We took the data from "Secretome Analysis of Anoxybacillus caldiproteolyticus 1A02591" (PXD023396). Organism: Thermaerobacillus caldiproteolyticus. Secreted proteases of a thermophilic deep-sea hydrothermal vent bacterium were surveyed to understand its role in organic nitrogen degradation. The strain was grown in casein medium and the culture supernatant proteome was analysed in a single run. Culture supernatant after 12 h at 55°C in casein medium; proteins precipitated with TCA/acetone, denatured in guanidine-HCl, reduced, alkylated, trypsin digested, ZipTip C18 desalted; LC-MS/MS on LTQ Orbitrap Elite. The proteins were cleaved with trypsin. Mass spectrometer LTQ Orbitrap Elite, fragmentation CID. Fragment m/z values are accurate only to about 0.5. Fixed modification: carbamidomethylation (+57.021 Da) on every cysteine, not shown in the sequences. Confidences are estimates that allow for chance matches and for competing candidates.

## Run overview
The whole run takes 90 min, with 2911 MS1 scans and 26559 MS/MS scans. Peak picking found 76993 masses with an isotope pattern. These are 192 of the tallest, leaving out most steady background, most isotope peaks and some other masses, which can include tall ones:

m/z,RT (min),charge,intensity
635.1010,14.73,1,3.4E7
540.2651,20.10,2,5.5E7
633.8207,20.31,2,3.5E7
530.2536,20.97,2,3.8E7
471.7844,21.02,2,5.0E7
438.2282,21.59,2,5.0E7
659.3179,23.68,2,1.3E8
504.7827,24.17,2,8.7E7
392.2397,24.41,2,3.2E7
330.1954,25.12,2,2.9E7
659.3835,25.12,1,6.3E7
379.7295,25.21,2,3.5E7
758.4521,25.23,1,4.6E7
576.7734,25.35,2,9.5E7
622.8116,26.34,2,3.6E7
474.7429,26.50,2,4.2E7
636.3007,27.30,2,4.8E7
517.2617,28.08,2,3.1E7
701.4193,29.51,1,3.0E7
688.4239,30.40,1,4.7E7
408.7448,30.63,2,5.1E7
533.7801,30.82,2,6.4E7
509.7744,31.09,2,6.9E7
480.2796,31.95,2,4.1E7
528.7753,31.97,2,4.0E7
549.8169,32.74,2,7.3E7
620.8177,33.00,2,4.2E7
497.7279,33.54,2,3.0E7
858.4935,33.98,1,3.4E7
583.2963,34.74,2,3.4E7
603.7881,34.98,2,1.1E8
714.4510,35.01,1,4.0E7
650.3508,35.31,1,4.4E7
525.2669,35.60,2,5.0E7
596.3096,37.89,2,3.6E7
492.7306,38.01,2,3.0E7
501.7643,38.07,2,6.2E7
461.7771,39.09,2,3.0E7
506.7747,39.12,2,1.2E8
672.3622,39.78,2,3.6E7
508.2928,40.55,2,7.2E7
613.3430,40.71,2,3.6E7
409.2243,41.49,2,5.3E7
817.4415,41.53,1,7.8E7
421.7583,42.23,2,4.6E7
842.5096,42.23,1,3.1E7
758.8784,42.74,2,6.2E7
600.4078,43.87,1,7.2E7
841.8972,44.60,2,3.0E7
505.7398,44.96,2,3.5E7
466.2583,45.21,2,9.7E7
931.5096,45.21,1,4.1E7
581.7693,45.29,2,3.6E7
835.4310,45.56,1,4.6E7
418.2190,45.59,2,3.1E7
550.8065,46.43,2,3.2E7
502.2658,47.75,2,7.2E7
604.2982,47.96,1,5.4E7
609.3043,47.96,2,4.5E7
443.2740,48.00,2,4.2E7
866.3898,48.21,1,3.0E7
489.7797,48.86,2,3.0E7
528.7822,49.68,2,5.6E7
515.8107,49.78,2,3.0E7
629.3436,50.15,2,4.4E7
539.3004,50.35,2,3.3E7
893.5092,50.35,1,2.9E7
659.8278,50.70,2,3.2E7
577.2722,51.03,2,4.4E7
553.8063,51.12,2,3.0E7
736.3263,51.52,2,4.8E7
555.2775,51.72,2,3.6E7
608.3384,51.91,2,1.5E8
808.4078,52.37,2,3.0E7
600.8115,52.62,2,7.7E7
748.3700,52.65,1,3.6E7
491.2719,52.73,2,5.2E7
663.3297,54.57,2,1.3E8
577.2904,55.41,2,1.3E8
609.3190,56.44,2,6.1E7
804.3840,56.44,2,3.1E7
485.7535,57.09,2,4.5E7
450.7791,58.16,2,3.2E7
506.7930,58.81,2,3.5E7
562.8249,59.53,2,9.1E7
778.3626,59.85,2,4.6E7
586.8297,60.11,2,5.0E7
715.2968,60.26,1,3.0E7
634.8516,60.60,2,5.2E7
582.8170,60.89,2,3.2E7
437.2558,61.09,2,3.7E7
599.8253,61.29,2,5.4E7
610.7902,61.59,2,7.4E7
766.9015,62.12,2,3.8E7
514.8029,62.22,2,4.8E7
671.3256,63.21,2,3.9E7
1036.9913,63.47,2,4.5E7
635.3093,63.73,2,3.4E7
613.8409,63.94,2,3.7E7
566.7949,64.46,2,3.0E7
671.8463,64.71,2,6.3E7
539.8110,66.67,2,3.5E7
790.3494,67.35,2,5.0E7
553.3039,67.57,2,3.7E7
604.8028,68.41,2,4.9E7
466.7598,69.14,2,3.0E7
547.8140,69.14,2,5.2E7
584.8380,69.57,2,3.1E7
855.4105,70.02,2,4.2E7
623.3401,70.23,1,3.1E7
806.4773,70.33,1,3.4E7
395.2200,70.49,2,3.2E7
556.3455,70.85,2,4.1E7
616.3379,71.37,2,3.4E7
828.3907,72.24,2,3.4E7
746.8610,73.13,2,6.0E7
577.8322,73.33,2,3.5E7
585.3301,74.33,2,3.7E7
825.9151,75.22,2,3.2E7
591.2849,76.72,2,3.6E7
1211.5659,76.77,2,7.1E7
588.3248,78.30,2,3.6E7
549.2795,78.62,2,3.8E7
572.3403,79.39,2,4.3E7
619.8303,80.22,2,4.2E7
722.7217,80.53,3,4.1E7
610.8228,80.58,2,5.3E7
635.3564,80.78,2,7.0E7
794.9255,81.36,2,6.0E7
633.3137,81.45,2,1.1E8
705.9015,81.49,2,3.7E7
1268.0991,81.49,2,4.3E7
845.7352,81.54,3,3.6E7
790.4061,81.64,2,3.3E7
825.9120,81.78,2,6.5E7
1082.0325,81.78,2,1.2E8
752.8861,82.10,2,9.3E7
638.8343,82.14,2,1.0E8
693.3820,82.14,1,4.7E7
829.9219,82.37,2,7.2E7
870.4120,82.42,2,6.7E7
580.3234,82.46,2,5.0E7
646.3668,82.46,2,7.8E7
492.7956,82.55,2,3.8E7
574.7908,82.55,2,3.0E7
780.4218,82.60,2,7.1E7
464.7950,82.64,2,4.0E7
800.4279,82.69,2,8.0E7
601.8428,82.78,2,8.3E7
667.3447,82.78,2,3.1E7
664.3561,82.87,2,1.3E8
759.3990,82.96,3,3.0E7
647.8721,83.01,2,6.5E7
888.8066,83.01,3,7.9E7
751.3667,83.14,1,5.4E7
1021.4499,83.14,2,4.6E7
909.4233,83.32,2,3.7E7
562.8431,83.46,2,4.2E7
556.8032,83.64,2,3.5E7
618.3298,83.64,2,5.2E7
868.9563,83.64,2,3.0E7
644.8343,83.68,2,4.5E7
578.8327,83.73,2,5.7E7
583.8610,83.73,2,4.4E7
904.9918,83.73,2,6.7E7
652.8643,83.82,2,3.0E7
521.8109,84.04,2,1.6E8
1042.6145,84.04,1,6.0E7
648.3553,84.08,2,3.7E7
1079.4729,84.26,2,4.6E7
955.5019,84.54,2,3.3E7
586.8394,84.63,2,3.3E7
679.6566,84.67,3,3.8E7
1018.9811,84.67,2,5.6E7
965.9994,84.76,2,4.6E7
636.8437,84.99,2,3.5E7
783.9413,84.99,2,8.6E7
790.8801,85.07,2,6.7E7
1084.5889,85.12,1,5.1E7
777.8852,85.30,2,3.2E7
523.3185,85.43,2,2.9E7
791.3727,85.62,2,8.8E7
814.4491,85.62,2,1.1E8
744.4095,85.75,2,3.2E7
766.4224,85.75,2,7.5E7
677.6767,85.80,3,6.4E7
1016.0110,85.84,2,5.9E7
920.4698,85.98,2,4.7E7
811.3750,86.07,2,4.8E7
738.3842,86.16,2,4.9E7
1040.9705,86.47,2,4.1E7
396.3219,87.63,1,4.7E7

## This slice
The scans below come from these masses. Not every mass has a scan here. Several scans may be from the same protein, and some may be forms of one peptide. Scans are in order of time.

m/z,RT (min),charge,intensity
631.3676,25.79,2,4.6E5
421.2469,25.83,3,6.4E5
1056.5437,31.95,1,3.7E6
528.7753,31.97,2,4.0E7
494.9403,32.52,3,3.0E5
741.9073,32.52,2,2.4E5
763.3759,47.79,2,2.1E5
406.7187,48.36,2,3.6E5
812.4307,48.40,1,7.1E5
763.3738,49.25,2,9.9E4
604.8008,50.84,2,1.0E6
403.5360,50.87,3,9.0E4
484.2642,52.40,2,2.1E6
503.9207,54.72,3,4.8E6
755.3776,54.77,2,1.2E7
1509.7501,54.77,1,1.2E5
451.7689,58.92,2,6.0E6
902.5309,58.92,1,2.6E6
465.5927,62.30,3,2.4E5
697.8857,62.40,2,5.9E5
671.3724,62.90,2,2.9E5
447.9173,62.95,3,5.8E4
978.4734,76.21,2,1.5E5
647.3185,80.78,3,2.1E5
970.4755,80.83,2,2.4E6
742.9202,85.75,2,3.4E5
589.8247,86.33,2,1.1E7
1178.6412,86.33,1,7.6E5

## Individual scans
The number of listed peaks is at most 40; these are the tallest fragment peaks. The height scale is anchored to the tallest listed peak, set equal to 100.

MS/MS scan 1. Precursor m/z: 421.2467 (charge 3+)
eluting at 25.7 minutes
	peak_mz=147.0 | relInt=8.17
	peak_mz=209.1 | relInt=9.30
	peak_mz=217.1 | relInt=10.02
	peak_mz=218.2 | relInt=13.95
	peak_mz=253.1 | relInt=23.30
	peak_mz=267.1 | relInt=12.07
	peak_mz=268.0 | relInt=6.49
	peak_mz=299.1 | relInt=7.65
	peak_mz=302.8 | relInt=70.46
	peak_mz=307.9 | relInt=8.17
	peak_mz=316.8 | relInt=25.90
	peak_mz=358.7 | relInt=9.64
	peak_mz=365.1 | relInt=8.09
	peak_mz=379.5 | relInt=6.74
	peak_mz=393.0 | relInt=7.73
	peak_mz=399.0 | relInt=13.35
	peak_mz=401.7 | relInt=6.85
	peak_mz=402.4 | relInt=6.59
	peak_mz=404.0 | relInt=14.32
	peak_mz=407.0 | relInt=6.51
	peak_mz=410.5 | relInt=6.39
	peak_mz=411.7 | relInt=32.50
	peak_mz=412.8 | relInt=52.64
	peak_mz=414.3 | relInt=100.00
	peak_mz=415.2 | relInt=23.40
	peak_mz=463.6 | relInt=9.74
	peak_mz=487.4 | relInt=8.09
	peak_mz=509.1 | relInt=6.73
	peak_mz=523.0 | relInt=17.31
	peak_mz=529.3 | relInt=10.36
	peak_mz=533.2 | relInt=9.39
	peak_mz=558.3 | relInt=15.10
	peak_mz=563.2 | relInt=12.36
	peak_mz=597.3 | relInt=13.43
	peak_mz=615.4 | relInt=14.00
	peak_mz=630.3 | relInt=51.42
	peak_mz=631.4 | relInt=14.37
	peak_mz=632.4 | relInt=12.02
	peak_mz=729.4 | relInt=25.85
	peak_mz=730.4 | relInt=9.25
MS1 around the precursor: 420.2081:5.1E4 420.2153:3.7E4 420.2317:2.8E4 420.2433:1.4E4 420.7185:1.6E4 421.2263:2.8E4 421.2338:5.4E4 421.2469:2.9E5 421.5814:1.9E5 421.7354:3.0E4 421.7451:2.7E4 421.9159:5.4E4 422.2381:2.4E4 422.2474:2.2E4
Peptide candidates:
* HAKPVVTDPVAK, probability 99%
Protein: Cytochrome c oxidase subunit 2 (HNR31_000893, A0A7V9Z538, Thermaerobacillus caldiproteolyticus)
Peak identities:
  147.0 y1
  414.3 y4
  529.3 y5
  630.3 y6
  729.4 y7
  365.1 y7^2+
  463.6 y9^2+
  209.1 b2
  533.2 b5
  267.1 b5^2+
  316.8 b6^2+
  523.0 b10^2+
  558.3 b11^2+
  299.1 y3-H2O
  615.4 b6-NH3
  415.2 y4 isotope
  631.4 y6 isotope
  730.4 y7 isotope

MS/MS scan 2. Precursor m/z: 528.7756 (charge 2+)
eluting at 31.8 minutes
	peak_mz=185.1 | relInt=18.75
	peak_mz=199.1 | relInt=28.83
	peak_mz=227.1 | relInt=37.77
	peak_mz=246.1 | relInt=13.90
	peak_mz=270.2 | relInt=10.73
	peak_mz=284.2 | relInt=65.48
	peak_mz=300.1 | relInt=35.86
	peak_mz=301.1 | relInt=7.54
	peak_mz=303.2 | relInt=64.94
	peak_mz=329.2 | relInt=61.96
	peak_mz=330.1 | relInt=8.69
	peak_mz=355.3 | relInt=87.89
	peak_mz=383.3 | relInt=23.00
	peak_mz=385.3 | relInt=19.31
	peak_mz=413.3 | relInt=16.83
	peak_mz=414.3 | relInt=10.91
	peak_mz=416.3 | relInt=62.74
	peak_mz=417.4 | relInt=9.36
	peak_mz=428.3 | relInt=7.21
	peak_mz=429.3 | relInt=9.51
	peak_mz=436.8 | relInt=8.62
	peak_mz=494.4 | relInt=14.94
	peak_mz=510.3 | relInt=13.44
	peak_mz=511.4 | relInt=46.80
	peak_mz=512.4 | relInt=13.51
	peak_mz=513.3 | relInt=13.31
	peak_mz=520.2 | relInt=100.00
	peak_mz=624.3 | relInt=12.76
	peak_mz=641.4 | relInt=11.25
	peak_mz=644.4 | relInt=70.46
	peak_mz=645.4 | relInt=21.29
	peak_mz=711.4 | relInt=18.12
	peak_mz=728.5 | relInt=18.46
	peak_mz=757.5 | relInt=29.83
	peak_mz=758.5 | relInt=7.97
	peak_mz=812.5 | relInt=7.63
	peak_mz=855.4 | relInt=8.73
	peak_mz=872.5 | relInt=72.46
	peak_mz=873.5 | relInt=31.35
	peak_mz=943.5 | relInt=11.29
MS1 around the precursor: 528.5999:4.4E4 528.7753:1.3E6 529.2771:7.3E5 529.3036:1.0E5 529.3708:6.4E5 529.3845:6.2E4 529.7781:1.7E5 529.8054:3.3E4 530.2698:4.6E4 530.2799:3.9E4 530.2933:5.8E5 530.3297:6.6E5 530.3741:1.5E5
Peptide candidates:
* IADLNNSPGR, probability 99%
Protein: Probable cytosol aminopeptidase (pepA, A0A7V9Z7X7, Thermaerobacillus caldiproteolyticus)
Peak identities:
  329.2 y3
  416.3 y4
  644.4 y6
  757.5 y7
  872.5 y8
  436.8 y8^2+
  943.5 y9
  185.1 b2
  300.1 b3
  413.3 b4
  641.4 b6
  728.5 b7
  855.4 y8-NH3
  510.3 b5-NH3
  624.3 b6-NH3
  711.4 b7-NH3
  385.3 a4
  520.2 prec-H2O^2+
  417.4 y4 isotope
  645.4 y6 isotope
  758.5 y7 isotope
  873.5 y8 isotope

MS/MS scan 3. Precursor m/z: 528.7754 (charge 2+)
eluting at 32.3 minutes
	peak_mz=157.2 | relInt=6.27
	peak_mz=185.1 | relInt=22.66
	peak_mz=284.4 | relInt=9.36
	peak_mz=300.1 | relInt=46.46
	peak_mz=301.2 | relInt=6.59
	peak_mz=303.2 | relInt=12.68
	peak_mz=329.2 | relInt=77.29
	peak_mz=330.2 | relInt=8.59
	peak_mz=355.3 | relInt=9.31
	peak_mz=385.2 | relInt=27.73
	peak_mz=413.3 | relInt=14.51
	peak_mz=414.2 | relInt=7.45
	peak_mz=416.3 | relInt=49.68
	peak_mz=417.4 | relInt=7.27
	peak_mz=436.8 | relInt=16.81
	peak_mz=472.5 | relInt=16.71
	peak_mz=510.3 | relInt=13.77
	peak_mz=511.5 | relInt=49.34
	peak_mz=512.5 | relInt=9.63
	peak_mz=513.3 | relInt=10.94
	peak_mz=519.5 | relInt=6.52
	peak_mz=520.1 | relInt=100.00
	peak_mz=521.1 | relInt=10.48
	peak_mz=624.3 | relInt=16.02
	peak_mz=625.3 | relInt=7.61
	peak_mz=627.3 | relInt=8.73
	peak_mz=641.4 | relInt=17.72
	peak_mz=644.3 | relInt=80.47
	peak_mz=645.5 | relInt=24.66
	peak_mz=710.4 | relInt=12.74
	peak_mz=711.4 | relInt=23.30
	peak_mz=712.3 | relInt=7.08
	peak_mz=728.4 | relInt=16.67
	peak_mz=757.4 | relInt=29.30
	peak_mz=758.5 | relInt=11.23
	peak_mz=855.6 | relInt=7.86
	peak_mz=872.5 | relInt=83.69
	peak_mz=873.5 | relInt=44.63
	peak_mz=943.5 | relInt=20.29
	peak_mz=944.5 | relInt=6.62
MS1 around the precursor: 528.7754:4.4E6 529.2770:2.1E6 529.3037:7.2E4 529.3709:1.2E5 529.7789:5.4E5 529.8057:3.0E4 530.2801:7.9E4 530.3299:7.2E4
Same precursor as scan 2. The peaks in common include scan 2's b7, y3, y4, y6, y7, y8, y8^2+ and y9.
Peptide candidates:
* IADLNNSPGR, probability 99%
Protein: Probable cytosol aminopeptidase (pepA, A0A7V9Z7X7, Thermaerobacillus caldiproteolyticus)
Peak identities:
  329.2 y3
  416.3 y4
  644.3 y6
  757.4 y7
  872.5 y8
  436.8 y8^2+
  943.5 y9
  472.5 y9^2+
  185.1 b2
  300.1 b3
  413.3 b4
  641.4 b6
  728.4 b7
  513.3 y5-NH3
  627.3 y6-NH3
  855.6 y8-NH3
  510.3 b5-NH3
  624.3 b6-NH3
  710.4 b7-H2O
  711.4 b7-NH3
  385.2 a4
  520.1 prec-H2O^2+
  417.4 y4 isotope
  625.3 b6-NH3 isotope
  712.3 b7-NH3 isotope
  758.5 y7 isotope
  873.5 y8 isotope
  944.5 y9 isotope

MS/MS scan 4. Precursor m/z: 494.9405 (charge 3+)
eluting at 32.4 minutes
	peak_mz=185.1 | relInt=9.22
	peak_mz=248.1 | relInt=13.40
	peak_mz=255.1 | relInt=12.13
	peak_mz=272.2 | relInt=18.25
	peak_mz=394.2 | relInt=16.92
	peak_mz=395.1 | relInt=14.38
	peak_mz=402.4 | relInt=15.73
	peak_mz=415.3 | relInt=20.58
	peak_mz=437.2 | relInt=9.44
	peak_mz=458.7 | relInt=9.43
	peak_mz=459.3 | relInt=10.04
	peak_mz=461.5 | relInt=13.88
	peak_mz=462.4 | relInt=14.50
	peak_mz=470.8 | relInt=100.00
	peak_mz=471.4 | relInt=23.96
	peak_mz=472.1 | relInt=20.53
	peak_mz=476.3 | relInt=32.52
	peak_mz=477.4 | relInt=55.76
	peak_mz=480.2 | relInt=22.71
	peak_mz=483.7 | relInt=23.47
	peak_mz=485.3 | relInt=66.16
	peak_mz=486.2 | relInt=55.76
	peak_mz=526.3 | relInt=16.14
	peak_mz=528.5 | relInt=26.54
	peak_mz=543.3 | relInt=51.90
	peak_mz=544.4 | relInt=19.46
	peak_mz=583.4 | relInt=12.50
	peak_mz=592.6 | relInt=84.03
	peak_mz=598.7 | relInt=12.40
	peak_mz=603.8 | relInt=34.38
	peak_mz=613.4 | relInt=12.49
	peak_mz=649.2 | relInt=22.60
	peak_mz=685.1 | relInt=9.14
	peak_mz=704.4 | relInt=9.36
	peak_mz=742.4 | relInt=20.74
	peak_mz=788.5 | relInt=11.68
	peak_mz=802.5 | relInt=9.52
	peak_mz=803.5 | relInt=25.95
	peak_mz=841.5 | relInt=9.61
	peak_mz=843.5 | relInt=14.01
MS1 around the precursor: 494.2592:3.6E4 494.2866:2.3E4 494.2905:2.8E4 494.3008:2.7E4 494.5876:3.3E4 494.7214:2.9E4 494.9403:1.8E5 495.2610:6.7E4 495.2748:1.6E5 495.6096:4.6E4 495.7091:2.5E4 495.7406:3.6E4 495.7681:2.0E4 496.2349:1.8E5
Peptide candidates:
* WLKDPNSVKPGNK, probability 99%
Protein: Cytochrome c oxidase subunit 2 (HNR31_000893, A0A7V9Z538, Thermaerobacillus caldiproteolyticus)
Peak identities:
  415.3 y4
  843.5 y8
  528.5 y10^2+
  592.6 y11^2+
  649.2 y12^2+
  841.5 b7
  470.8 y9^2+ or b8^2+
  543.3 y5 or b4
  583.4 b10^2+ or y11-H2O^2+

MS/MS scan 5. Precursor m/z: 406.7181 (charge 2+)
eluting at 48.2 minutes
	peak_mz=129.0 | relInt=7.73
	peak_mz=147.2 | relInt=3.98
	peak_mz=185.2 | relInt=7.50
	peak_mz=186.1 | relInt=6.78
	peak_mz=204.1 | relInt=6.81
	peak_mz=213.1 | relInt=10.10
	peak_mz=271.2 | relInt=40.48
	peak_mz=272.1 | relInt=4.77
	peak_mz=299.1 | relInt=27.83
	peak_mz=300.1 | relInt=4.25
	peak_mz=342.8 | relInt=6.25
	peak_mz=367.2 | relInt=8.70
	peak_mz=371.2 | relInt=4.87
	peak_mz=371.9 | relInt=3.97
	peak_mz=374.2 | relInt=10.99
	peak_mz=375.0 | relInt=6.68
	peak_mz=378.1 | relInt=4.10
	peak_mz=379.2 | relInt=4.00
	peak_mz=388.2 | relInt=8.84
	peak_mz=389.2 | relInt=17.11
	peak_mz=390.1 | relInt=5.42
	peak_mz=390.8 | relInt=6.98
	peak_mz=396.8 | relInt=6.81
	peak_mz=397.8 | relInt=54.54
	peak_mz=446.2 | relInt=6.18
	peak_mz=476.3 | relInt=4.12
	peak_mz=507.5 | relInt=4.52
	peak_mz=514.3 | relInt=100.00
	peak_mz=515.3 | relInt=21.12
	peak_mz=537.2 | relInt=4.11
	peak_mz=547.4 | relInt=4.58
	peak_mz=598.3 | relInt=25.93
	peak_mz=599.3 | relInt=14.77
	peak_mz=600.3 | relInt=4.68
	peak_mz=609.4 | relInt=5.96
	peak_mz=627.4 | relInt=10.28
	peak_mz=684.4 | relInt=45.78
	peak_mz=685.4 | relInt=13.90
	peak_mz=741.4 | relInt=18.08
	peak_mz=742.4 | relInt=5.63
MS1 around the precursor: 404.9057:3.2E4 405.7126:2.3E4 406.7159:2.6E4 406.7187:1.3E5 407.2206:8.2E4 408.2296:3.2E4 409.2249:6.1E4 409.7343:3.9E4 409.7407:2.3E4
Peptide candidates:
* AGGIFYGK, probability 99%
Protein: Cytochrome c oxidase subunit 2 (HNR31_000893, A0A7V9Z538, Thermaerobacillus caldiproteolyticus)
Peak identities:
  147.2 y1
  204.1 y2
  367.2 y3
  514.3 y4
  627.4 y5
  684.4 y6
  342.8 y6^2+
  741.4 y7
  371.2 y7^2+
  129.0 b2
  299.1 b4
  446.2 b5
  271.2 a4
  397.8 prec-H2O^2+
  515.3 y4 isotope
  685.4 y6 isotope
  742.4 y7 isotope

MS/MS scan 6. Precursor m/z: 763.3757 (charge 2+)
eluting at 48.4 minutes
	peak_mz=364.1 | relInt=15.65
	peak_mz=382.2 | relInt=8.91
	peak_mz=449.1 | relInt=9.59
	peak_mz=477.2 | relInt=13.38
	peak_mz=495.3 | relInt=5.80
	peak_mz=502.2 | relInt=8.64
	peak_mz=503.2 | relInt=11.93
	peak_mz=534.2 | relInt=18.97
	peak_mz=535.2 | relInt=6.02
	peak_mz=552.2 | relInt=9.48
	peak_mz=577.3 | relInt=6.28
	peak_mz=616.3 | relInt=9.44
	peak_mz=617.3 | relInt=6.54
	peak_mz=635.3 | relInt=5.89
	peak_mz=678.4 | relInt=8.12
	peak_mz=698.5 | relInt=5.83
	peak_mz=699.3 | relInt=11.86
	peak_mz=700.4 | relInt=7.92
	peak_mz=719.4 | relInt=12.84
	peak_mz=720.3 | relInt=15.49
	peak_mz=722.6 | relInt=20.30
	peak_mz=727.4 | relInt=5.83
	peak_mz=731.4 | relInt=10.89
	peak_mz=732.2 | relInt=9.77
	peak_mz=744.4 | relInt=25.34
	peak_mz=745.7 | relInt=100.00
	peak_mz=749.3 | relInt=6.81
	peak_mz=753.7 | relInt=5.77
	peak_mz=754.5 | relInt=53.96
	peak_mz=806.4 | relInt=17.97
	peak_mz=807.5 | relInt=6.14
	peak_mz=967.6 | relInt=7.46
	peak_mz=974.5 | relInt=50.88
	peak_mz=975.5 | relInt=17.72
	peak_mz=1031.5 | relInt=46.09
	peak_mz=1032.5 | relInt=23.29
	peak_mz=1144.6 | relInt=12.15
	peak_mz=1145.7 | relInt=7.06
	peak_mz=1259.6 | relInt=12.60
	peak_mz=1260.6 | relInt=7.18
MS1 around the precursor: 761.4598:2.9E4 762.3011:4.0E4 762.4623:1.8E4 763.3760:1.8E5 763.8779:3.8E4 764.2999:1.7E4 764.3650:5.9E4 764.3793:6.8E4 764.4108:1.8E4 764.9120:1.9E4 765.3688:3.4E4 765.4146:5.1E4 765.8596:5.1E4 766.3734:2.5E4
Peptide candidates:
* EHDLGPAGATGVM(ox)VR, probability 99%
Protein: Probable cytosol aminopeptidase (pepA, A0A7V9Z7X7, Thermaerobacillus caldiproteolyticus)
Peak identities:
  577.3 y5
  678.4 y6
  806.4 y8
  974.5 y10
  1031.5 y11
  1144.6 y12
  1259.6 y13
  699.3 y14^2+
  382.2 b3
  495.3 b4
  552.2 b5
  720.3 b7
  502.2 y4-H2O
  503.2 y4-NH3
  731.4 y7-H2O
  364.1 b3-H2O
  477.2 b4-H2O
  534.2 b5-H2O
  754.5 prec-H2O^2+
  807.5 y8 isotope
  975.5 y10 isotope
  1032.5 y11 isotope
  1145.7 y12 isotope
  1260.6 y13 isotope

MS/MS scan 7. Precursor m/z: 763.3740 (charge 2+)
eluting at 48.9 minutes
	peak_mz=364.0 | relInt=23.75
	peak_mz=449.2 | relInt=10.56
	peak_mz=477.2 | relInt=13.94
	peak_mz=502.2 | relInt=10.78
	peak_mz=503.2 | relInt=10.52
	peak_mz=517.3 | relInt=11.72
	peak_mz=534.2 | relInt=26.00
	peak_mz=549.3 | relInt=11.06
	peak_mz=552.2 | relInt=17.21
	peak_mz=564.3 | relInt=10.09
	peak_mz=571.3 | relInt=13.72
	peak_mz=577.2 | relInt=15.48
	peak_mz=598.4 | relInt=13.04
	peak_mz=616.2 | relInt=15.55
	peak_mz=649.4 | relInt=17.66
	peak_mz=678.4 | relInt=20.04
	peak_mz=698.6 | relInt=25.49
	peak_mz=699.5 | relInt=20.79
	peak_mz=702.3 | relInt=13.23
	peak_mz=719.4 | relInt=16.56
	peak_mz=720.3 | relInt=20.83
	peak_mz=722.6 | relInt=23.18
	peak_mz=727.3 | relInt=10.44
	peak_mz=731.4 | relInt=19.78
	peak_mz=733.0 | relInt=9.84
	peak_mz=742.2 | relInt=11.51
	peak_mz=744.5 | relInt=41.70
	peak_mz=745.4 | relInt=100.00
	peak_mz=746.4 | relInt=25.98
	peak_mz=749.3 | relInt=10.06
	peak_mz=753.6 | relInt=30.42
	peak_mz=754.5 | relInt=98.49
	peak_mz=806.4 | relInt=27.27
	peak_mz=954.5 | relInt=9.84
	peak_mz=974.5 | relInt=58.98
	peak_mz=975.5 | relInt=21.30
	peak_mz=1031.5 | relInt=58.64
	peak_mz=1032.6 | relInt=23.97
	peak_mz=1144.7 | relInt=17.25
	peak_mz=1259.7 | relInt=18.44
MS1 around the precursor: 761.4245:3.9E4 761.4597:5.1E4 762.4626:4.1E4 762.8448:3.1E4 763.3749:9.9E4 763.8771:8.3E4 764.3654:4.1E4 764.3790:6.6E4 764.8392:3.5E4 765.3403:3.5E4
Same precursor as scan 6. Recurring here: that scan's b7, y5, y6, y8, y10, y11, y12 and y13.
Peptide candidates:
* EHDLGPAGATGVM(ox)VR, probability 99%
Protein: Probable cytosol aminopeptidase (pepA, A0A7V9Z7X7, Thermaerobacillus caldiproteolyticus)
Peak identities:
  577.2 y5
  678.4 y6
  749.3 y7
  806.4 y8
  974.5 y10
  1031.5 y11
  1144.7 y12
  1259.7 y13
  552.2 b5
  649.4 b6
  720.3 b7
  502.2 y4-H2O
  731.4 y7-H2O
  477.2 b4-H2O
  534.2 b5-H2O
  702.3 b7-H2O
  754.5 prec-H2O^2+
  975.5 y10 isotope
  1032.6 y11 isotope

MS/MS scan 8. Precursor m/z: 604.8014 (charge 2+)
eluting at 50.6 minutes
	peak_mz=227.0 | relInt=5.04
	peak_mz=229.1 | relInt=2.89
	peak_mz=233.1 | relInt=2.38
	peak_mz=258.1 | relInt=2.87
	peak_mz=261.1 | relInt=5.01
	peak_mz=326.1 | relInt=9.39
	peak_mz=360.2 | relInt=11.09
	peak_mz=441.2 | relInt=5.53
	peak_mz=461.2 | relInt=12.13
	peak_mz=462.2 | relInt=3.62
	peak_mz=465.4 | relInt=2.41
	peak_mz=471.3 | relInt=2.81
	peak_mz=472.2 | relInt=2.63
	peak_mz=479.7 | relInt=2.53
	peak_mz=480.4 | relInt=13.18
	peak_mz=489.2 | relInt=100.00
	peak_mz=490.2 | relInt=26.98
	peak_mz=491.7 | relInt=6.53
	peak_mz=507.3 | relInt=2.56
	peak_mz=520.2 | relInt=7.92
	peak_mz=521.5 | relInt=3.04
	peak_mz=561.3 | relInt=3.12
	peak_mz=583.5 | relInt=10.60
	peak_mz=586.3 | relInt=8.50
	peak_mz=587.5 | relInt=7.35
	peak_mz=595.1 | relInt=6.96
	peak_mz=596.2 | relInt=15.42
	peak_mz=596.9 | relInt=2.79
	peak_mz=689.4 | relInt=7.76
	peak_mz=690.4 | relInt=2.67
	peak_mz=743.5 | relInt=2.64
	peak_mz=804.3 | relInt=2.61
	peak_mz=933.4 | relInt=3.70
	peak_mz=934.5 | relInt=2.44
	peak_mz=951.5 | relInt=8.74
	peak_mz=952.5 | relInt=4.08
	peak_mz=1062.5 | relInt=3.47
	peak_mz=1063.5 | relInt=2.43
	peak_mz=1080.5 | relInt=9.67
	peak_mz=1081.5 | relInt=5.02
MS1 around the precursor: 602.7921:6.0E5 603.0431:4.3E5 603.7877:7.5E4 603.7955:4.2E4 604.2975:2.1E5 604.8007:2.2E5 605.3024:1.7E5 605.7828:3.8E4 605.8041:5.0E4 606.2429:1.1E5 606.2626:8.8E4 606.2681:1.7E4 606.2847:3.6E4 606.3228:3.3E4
Peptide candidates:
* KEFDQWVEK, probability 99%
Protein: Cytochrome c oxidase subunit 2 (HNR31_000893, A0A7V9Z538, Thermaerobacillus caldiproteolyticus)
Peak identities:
  561.3 y4
  689.4 y5
  804.3 y6
  951.5 y7
  1080.5 y8
  520.2 b4
  690.4 y5 isotope
  952.5 y7 isotope
  1081.5 y8 isotope

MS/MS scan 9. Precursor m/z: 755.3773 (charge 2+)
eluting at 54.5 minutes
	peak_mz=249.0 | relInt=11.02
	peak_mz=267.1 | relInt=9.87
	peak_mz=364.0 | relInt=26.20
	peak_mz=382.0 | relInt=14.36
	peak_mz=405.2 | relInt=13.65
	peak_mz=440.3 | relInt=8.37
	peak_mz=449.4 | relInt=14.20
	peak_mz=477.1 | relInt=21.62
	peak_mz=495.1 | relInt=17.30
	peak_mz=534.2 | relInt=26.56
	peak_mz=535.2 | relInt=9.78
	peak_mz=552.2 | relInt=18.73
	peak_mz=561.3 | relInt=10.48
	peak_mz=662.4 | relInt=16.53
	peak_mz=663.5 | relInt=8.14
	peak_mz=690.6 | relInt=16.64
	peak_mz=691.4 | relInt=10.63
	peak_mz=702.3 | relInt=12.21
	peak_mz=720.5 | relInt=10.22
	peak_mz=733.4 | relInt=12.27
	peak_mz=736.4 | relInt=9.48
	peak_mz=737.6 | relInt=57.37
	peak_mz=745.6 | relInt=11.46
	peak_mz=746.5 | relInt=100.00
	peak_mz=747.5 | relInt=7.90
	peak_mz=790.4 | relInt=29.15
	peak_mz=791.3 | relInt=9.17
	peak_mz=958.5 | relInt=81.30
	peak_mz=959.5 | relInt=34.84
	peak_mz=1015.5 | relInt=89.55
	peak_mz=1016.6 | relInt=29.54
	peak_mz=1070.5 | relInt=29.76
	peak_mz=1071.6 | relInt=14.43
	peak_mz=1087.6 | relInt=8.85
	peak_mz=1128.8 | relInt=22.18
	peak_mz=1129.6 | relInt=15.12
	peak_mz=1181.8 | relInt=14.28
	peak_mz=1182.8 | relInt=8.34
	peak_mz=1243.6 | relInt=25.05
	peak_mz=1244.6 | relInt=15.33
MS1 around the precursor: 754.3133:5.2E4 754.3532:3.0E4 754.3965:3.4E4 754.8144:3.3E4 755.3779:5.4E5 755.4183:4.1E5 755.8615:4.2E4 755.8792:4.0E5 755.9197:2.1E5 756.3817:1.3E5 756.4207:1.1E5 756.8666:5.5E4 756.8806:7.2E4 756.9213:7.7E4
Against scan 7, this peptide measures about 15.99 Da lighter. Shared peaks include scan 7's b5. Moved by the same mass: that scan's y5 to 561.3, y6 to 662.4, y7 to 733.4, y8 to 790.4, y10 to 958.5.
Peptide candidates:
* EHDLGPAGATGVMVR, probability 99%
Protein: Probable cytosol aminopeptidase (pepA, A0A7V9Z7X7, Thermaerobacillus caldiproteolyticus)
Peak identities:
  405.2 y3
  561.3 y5
  662.4 y6
  733.4 y7
  790.4 y8
  958.5 y10
  1015.5 y11
  1243.6 y13
  267.1 b2
  382.0 b3
  495.1 b4
  552.2 b5
  249.0 b2-H2O
  364.0 b3-H2O
  477.1 b4-H2O
  534.2 b5-H2O
  702.3 b7-H2O
  746.5 prec-H2O^2+
  535.2 b5-H2O isotope
  663.5 y6 isotope
  791.3 y8 isotope
  959.5 y10 isotope
  1016.6 y11 isotope
  1244.6 y13 isotope

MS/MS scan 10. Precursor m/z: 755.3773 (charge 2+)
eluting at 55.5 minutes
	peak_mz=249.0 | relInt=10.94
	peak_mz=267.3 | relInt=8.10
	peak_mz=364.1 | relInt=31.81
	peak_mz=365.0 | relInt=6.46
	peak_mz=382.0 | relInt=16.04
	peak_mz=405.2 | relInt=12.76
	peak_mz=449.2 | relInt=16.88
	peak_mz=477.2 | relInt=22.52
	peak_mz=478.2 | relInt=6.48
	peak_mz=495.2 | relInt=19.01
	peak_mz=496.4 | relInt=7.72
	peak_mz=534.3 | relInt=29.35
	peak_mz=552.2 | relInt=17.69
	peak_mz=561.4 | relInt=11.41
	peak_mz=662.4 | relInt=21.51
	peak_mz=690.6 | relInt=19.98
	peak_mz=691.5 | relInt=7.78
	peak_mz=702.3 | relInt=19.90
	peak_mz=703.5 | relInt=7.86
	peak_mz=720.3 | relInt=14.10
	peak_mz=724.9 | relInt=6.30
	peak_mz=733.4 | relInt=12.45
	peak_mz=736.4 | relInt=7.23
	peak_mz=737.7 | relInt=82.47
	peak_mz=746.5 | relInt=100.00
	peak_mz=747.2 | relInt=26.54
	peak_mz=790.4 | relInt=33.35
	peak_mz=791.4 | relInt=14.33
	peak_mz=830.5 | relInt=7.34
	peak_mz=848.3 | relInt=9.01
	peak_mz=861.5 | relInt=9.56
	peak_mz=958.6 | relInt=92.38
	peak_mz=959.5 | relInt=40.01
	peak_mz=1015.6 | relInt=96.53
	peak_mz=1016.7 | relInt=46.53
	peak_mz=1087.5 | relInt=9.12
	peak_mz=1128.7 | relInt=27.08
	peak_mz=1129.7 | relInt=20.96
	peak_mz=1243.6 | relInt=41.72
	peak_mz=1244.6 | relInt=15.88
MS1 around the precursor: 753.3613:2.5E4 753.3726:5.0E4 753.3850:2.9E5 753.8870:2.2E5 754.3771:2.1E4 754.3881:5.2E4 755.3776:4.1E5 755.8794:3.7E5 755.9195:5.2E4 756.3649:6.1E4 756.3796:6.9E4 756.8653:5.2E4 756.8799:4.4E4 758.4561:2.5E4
Same precursor as scan 9. Recurring here: that scan's y3, y5, y6, y7, y8, y10, y11 and y13.
Peptide candidates:
* EHDLGPAGATGVMVR, probability 99%
Protein: Probable cytosol aminopeptidase (pepA, A0A7V9Z7X7, Thermaerobacillus caldiproteolyticus)
Peak identities:
  405.2 y3
  561.4 y5
  662.4 y6
  733.4 y7
  790.4 y8
  861.5 y9
  958.6 y10
  1015.6 y11
  1128.7 y12
  1243.6 y13
  267.3 b2
  382.0 b3
  495.2 b4
  552.2 b5
  720.3 b7
  848.3 b9
  249.0 b2-H2O
  364.1 b3-H2O
  477.2 b4-H2O
  534.3 b5-H2O
  702.3 b7-H2O
  830.5 b9-H2O
  1087.5 b12-H2O
  746.5 prec-H2O^2+
  365.0 b3-H2O isotope
  496.4 b4 isotope
  791.4 y8 isotope
  959.5 y10 isotope
  1016.7 y11 isotope
  1129.7 y12 isotope
  1244.6 y13 isotope

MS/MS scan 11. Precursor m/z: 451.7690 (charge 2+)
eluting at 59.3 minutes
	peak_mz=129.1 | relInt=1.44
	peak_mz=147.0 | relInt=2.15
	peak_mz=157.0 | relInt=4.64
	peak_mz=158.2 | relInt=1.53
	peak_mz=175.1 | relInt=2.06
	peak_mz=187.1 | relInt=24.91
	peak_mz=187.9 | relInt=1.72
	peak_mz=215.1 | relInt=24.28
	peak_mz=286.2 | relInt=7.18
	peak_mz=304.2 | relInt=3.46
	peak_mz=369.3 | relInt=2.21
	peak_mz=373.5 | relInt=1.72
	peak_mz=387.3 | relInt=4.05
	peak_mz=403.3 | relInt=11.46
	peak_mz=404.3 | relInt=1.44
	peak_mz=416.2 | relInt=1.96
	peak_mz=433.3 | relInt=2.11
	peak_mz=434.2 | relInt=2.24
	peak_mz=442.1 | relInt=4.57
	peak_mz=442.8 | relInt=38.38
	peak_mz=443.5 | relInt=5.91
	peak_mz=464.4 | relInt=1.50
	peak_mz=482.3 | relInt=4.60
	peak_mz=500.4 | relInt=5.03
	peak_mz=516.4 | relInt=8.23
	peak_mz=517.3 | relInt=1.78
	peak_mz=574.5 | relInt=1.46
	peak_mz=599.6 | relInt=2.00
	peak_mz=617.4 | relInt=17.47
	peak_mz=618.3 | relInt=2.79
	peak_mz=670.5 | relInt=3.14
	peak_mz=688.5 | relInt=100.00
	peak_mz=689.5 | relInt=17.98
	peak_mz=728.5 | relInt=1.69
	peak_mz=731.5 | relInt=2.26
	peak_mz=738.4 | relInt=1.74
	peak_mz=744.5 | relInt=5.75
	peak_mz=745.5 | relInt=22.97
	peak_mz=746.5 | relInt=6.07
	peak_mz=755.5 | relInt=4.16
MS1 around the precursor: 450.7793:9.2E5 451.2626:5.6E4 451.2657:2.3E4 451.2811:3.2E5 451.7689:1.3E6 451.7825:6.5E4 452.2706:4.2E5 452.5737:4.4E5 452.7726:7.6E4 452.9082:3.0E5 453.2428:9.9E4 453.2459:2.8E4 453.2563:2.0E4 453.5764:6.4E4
Peptide candidates:
* TLATLVER, probability 99%
Protein: Probable cytosol aminopeptidase (pepA, A0A7V9Z7X7, Thermaerobacillus caldiproteolyticus)
Peak identities:
  175.1 y1
  304.2 y2
  403.3 y3
  516.4 y4
  617.4 y5
  688.5 y6
  215.1 b2
  387.3 b4
  500.4 b5
  728.5 b7
  670.5 y6-H2O
  369.3 b4-H2O
  482.3 b5-H2O
  187.1 a2
  442.8 prec-H2O^2+
  404.3 y3 isotope
  517.3 y4 isotope
  618.3 y5 isotope
  689.5 y6 isotope

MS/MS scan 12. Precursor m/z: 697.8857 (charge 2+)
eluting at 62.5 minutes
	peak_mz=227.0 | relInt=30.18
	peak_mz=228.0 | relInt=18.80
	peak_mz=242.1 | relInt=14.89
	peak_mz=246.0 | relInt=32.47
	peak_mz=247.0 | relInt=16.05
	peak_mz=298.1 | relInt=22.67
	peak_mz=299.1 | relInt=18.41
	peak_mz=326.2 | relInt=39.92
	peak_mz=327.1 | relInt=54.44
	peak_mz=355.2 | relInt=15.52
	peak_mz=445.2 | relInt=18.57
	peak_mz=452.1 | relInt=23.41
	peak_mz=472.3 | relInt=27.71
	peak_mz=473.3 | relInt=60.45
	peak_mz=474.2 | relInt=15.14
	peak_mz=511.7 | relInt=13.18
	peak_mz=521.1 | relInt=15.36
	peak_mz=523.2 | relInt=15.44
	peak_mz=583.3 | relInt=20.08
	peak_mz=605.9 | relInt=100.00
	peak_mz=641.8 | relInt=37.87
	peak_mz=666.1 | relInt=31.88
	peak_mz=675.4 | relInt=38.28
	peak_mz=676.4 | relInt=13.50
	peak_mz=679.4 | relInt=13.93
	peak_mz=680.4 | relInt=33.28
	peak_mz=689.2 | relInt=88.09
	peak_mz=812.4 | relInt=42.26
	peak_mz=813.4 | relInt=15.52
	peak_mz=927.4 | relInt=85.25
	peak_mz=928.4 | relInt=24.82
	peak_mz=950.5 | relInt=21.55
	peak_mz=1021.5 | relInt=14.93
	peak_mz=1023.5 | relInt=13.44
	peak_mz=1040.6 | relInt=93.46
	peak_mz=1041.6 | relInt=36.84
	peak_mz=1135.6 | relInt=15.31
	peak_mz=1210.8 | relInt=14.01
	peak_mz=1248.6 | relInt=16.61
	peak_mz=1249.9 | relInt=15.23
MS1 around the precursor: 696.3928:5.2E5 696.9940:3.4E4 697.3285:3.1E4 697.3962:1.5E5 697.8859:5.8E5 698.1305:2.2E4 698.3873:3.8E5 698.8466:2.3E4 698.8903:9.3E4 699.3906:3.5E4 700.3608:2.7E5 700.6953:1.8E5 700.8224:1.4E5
Peptide candidates:
* IAGILDHTEANLK, probability 99%
Protein: Cytochrome c oxidase subunit 2 (HNR31_000893, A0A7V9Z538, Thermaerobacillus caldiproteolyticus)
Peak identities:
  445.2 y4
  675.4 y6
  812.4 y7
  927.4 y8
  1040.6 y9
  521.1 y9^2+
  1210.8 y11
  605.9 y11^2+
  641.8 y12^2+
  242.1 b3
  355.2 b4
  583.3 b6
  950.5 b9
  1021.5 b10
  1135.6 b11
  1248.6 b12
  1023.5 y9-NH3
  689.2 prec-H2O^2+
  676.4 y6 isotope
  813.4 y7 isotope
  928.4 y8 isotope
  1041.6 y9 isotope

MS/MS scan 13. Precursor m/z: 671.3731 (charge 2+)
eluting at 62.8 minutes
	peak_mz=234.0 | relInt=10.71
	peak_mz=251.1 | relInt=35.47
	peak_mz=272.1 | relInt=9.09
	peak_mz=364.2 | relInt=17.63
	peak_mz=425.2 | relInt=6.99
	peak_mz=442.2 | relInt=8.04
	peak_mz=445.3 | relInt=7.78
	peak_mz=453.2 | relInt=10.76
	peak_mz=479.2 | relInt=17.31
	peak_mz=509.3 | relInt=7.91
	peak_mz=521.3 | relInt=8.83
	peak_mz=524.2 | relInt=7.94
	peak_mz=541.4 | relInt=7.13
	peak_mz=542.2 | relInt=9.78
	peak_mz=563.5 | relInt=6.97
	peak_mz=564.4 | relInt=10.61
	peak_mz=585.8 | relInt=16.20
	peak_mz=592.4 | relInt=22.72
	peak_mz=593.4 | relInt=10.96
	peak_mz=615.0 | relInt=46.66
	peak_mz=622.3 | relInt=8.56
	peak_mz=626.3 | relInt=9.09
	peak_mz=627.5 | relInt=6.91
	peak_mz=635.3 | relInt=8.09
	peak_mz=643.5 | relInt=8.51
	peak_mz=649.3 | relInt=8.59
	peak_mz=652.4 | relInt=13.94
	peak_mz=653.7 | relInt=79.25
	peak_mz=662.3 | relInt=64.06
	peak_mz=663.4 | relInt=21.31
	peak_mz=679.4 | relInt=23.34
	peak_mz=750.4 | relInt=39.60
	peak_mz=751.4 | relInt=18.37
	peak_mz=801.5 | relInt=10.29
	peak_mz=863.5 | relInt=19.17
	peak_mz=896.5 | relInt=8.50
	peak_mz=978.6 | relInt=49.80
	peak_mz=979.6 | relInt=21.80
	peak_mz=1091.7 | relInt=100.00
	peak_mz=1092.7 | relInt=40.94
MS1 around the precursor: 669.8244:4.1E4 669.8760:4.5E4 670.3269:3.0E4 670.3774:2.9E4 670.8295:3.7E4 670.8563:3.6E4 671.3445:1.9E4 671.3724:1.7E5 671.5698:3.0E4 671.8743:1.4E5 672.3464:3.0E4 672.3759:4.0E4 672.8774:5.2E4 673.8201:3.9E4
Peptide candidates:
* IHLDIAGTSVTSK, probability 99%
Protein: Probable cytosol aminopeptidase (pepA, A0A7V9Z7X7, Thermaerobacillus caldiproteolyticus)
Peak identities:
  521.3 y5
  622.3 y6
  679.4 y7
  750.4 y8
  863.5 y9
  978.6 y10
  1091.7 y11
  615.0 y12^2+
  251.1 b2
  364.2 b3
  479.2 b4
  592.4 b5
  564.4 a5
  662.3 prec-H2O^2+
  593.4 b5 isotope
  751.4 y8 isotope
  979.6 y10 isotope
  1092.7 y11 isotope

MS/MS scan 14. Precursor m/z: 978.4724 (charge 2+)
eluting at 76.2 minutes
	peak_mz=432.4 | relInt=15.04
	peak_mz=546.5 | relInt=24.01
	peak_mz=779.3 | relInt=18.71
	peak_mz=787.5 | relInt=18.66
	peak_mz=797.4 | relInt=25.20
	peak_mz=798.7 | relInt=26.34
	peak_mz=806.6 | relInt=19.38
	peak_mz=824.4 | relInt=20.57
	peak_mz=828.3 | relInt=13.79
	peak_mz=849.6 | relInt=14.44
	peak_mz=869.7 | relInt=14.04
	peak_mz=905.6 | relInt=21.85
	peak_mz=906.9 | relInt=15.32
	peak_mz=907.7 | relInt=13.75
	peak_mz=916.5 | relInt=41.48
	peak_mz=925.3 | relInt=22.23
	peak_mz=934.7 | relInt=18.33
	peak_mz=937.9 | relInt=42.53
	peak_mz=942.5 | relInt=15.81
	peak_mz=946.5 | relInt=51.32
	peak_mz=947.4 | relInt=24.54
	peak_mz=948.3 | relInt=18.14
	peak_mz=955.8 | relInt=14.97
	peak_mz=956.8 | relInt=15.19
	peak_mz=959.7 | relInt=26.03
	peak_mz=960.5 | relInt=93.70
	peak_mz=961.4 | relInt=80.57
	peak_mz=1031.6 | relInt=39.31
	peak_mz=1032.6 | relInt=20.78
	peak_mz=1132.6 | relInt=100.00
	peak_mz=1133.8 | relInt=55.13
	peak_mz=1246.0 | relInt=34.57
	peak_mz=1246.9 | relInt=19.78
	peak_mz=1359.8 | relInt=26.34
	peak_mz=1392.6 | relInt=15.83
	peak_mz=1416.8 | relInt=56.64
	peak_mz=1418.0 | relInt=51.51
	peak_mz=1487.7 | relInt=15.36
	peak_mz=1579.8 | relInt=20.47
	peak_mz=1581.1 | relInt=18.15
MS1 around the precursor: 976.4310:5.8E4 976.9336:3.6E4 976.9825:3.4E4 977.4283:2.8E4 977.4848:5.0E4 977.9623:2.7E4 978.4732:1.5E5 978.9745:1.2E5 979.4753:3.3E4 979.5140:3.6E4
Peptide candidates:
* M(ox)AGTYGNLTDEQINALTK, probability 99%
Protein: Cytochrome c oxidase subunit 2 (HNR31_000893, A0A7V9Z538, Thermaerobacillus caldiproteolyticus)
Peak identities:
  432.4 y4
  546.5 y5
  787.5 y7
  916.5 y8
  1031.6 y9
  1132.6 y10
  1359.8 y12
  1416.8 y13
  1579.8 y14
  869.7 y16^2+
  824.4 b8
  925.3 b9
  1392.6 b13-H2O
  1032.6 y9 isotope
  1133.8 y10 isotope
  1418.0 y13 isotope

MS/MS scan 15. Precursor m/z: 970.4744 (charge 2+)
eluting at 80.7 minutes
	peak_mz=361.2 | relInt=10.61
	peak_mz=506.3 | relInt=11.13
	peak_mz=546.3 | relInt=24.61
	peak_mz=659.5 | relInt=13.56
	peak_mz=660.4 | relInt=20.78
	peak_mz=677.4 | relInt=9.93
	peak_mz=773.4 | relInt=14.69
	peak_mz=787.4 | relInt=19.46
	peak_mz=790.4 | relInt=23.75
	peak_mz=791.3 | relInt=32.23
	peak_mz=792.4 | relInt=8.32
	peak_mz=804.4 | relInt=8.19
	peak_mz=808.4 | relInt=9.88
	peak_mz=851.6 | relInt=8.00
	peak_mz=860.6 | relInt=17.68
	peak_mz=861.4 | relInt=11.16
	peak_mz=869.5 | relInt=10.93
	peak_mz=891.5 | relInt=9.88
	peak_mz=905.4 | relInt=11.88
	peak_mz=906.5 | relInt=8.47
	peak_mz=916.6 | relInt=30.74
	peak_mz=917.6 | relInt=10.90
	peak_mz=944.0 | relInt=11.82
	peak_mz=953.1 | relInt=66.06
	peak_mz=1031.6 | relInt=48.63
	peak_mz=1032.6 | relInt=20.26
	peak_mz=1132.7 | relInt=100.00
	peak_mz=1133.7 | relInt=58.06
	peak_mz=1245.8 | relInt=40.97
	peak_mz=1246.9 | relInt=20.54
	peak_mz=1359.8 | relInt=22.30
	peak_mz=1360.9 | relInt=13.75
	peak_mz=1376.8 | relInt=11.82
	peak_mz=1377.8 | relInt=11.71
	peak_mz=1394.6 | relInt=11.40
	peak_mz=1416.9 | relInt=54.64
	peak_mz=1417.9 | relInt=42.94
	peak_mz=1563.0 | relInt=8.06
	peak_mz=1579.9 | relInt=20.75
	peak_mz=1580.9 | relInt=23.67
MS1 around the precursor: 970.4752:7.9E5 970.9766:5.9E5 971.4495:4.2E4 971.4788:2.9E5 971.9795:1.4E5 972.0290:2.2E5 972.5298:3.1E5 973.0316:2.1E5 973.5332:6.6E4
Relative to scan 14, the neutral mass is about 16.00 Da lighter. Recurring here: that scan's y7, y8, y9, y10, y12, y13, y14 and y16^2+. Moved by the same mass: scan 14's b8 to 808.4.
Peptide candidates:
* MAGTYGNLTDEQINALTK, probability 99%
Protein: Cytochrome c oxidase subunit 2 (HNR31_000893, A0A7V9Z538, Thermaerobacillus caldiproteolyticus)
Peak identities:
  546.3 y5
  659.5 y6
  787.4 y7
  916.6 y8
  1031.6 y9
  1132.7 y10
  1245.8 y11
  1359.8 y12
  1416.9 y13
  1579.9 y14
  869.5 y16^2+
  808.4 b8
  1394.6 b13
  860.6 y16-H2O^2+
  506.3 b5-H2O
  677.4 b7-H2O
  891.5 b9-H2O
  1376.8 b13-H2O
  361.2 b4 or y3
  790.4 b8-H2O or y14^2+
  917.6 y8 isotope
  1032.6 y9 isotope
  1133.7 y10 isotope
  1246.9 y11 isotope
  1360.9 y12 isotope
  1377.8 b13-H2O isotope
  1417.9 y13 isotope
  1580.9 y14 isotope

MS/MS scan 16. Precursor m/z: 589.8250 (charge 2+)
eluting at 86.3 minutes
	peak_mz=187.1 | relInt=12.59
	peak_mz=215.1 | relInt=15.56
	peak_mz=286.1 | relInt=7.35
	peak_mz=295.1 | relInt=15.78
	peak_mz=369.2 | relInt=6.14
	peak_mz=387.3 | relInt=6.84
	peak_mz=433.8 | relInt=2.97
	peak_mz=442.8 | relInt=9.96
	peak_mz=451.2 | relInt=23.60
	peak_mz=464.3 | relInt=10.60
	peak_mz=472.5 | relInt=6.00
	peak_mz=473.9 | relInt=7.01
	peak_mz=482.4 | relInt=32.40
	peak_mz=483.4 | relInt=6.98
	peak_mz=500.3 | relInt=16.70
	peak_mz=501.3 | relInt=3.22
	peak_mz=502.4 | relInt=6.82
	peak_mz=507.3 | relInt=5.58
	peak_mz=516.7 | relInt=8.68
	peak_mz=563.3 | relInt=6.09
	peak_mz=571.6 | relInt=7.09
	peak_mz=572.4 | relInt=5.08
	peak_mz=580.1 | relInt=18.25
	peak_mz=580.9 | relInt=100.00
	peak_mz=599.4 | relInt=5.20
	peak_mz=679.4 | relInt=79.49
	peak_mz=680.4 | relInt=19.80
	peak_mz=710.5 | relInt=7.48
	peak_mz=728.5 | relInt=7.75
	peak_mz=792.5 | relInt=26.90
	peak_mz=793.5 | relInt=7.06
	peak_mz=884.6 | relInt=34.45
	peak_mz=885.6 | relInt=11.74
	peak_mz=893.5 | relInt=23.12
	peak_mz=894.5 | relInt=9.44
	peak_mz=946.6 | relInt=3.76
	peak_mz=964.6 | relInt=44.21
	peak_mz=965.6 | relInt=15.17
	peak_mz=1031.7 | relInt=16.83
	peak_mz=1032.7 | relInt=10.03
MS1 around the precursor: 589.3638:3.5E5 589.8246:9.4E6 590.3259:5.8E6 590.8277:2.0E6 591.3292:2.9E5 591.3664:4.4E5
Compared with scan 11, this peptide measures about 276.11 Da heavier. The peaks in common include that scan's b2, b4, b5 and b7. Moved by the same mass: that scan's y1 to 451.2 (y3 here), y3 to 679.4 (y5 here), y4 to 792.5 (y6 here), y5 to 893.5 (y7 here), y6 to 964.6 (y8 here).
Peptide candidates:
* TLATLVERFE, probability 99%
Protein: Probable cytosol aminopeptidase (pepA, A0A7V9Z7X7, Thermaerobacillus caldiproteolyticus)
Peak identities:
  295.1 y2
  451.2 y3
  679.4 y5
  792.5 y6
  893.5 y7
  964.6 y8
  215.1 b2
  286.1 b3
  387.3 b4
  500.3 b5
  599.4 b6
  728.5 b7
  884.6 b8
  442.8 b8^2+
  1031.7 b9
  563.3 y4-NH3
  946.6 y8-H2O
  473.9 y8-H2O^2+
  369.2 b4-H2O
  482.4 b5-H2O
  710.5 b7-H2O
  187.1 a2
  580.9 prec-H2O^2+
  483.4 b5-H2O isotope
  501.3 b5 isotope
  680.4 y5 isotope
  793.5 y6 isotope
  885.6 b8 isotope
  894.5 y7 isotope
  965.6 y8 isotope
  1032.7 b9 isotope

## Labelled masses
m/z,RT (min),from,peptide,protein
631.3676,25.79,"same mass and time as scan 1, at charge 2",HAKPVVTDPVAK,Cytochrome c oxidase subunit 2 (A0A7V9Z538)
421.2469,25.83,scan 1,HAKPVVTDPVAK,Cytochrome c oxidase subunit 2 (A0A7V9Z538)
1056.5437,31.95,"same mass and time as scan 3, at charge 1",IADLNNSPGR,pepA
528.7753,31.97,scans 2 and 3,IADLNNSPGR,pepA
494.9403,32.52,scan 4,WLKDPNSVKPGNK,Cytochrome c oxidase subunit 2 (A0A7V9Z538)
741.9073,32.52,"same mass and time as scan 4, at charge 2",WLKDPNSVKPGNK,Cytochrome c oxidase subunit 2 (A0A7V9Z538)
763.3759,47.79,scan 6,EHDLGPAGATGVM(ox)VR,pepA
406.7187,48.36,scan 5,AGGIFYGK,Cytochrome c oxidase subunit 2 (A0A7V9Z538)
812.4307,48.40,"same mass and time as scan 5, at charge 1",AGGIFYGK,Cytochrome c oxidase subunit 2 (A0A7V9Z538)
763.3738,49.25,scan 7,EHDLGPAGATGVM(ox)VR,pepA
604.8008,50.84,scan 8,KEFDQWVEK,Cytochrome c oxidase subunit 2 (A0A7V9Z538)
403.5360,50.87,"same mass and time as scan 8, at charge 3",KEFDQWVEK,Cytochrome c oxidase subunit 2 (A0A7V9Z538)
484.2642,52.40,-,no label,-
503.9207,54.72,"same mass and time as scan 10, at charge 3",EHDLGPAGATGVMVR,pepA
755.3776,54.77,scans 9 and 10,EHDLGPAGATGVMVR,pepA
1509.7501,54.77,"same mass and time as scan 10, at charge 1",EHDLGPAGATGVMVR,pepA
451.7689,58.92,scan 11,TLATLVER,pepA
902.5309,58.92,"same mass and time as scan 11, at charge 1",TLATLVER,pepA
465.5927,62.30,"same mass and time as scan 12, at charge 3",IAGILDHTEANLK,Cytochrome c oxidase subunit 2 (A0A7V9Z538)
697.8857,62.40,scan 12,IAGILDHTEANLK,Cytochrome c oxidase subunit 2 (A0A7V9Z538)
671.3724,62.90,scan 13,IHLDIAGTSVTSK,pepA
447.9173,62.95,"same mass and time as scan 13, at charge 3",IHLDIAGTSVTSK,pepA
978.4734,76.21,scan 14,M(ox)AGTYGNLTDEQINALTK,Cytochrome c oxidase subunit 2 (A0A7V9Z538)
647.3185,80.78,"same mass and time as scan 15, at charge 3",MAGTYGNLTDEQINALTK,Cytochrome c oxidase subunit 2 (A0A7V9Z538)
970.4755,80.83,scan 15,MAGTYGNLTDEQINALTK,Cytochrome c oxidase subunit 2 (A0A7V9Z538)
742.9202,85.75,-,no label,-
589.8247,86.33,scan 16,TLATLVERFE,pepA
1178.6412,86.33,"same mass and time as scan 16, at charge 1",TLATLVERFE,pepA

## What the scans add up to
- Scans 1, 4, 5, 8, 12, 14 and 15: 6 peptides of Cytochrome c oxidase subunit 2 (HNR31_000893, A0A7V9Z538, Thermaerobacillus caldiproteolyticus). These scans cover residues 211-218, 240-248, 251-262, 303-315 and 317-347 of its 355 residues.
- Scans 2, 3, 6, 7, 9, 10, 11, 13 and 16: 5 peptides of Probable cytosol aminopeptidase (pepA, A0A7V9Z7X7, Thermaerobacillus caldiproteolyticus). These scans cover residues 430-439 and 460-497 of its 497 residues.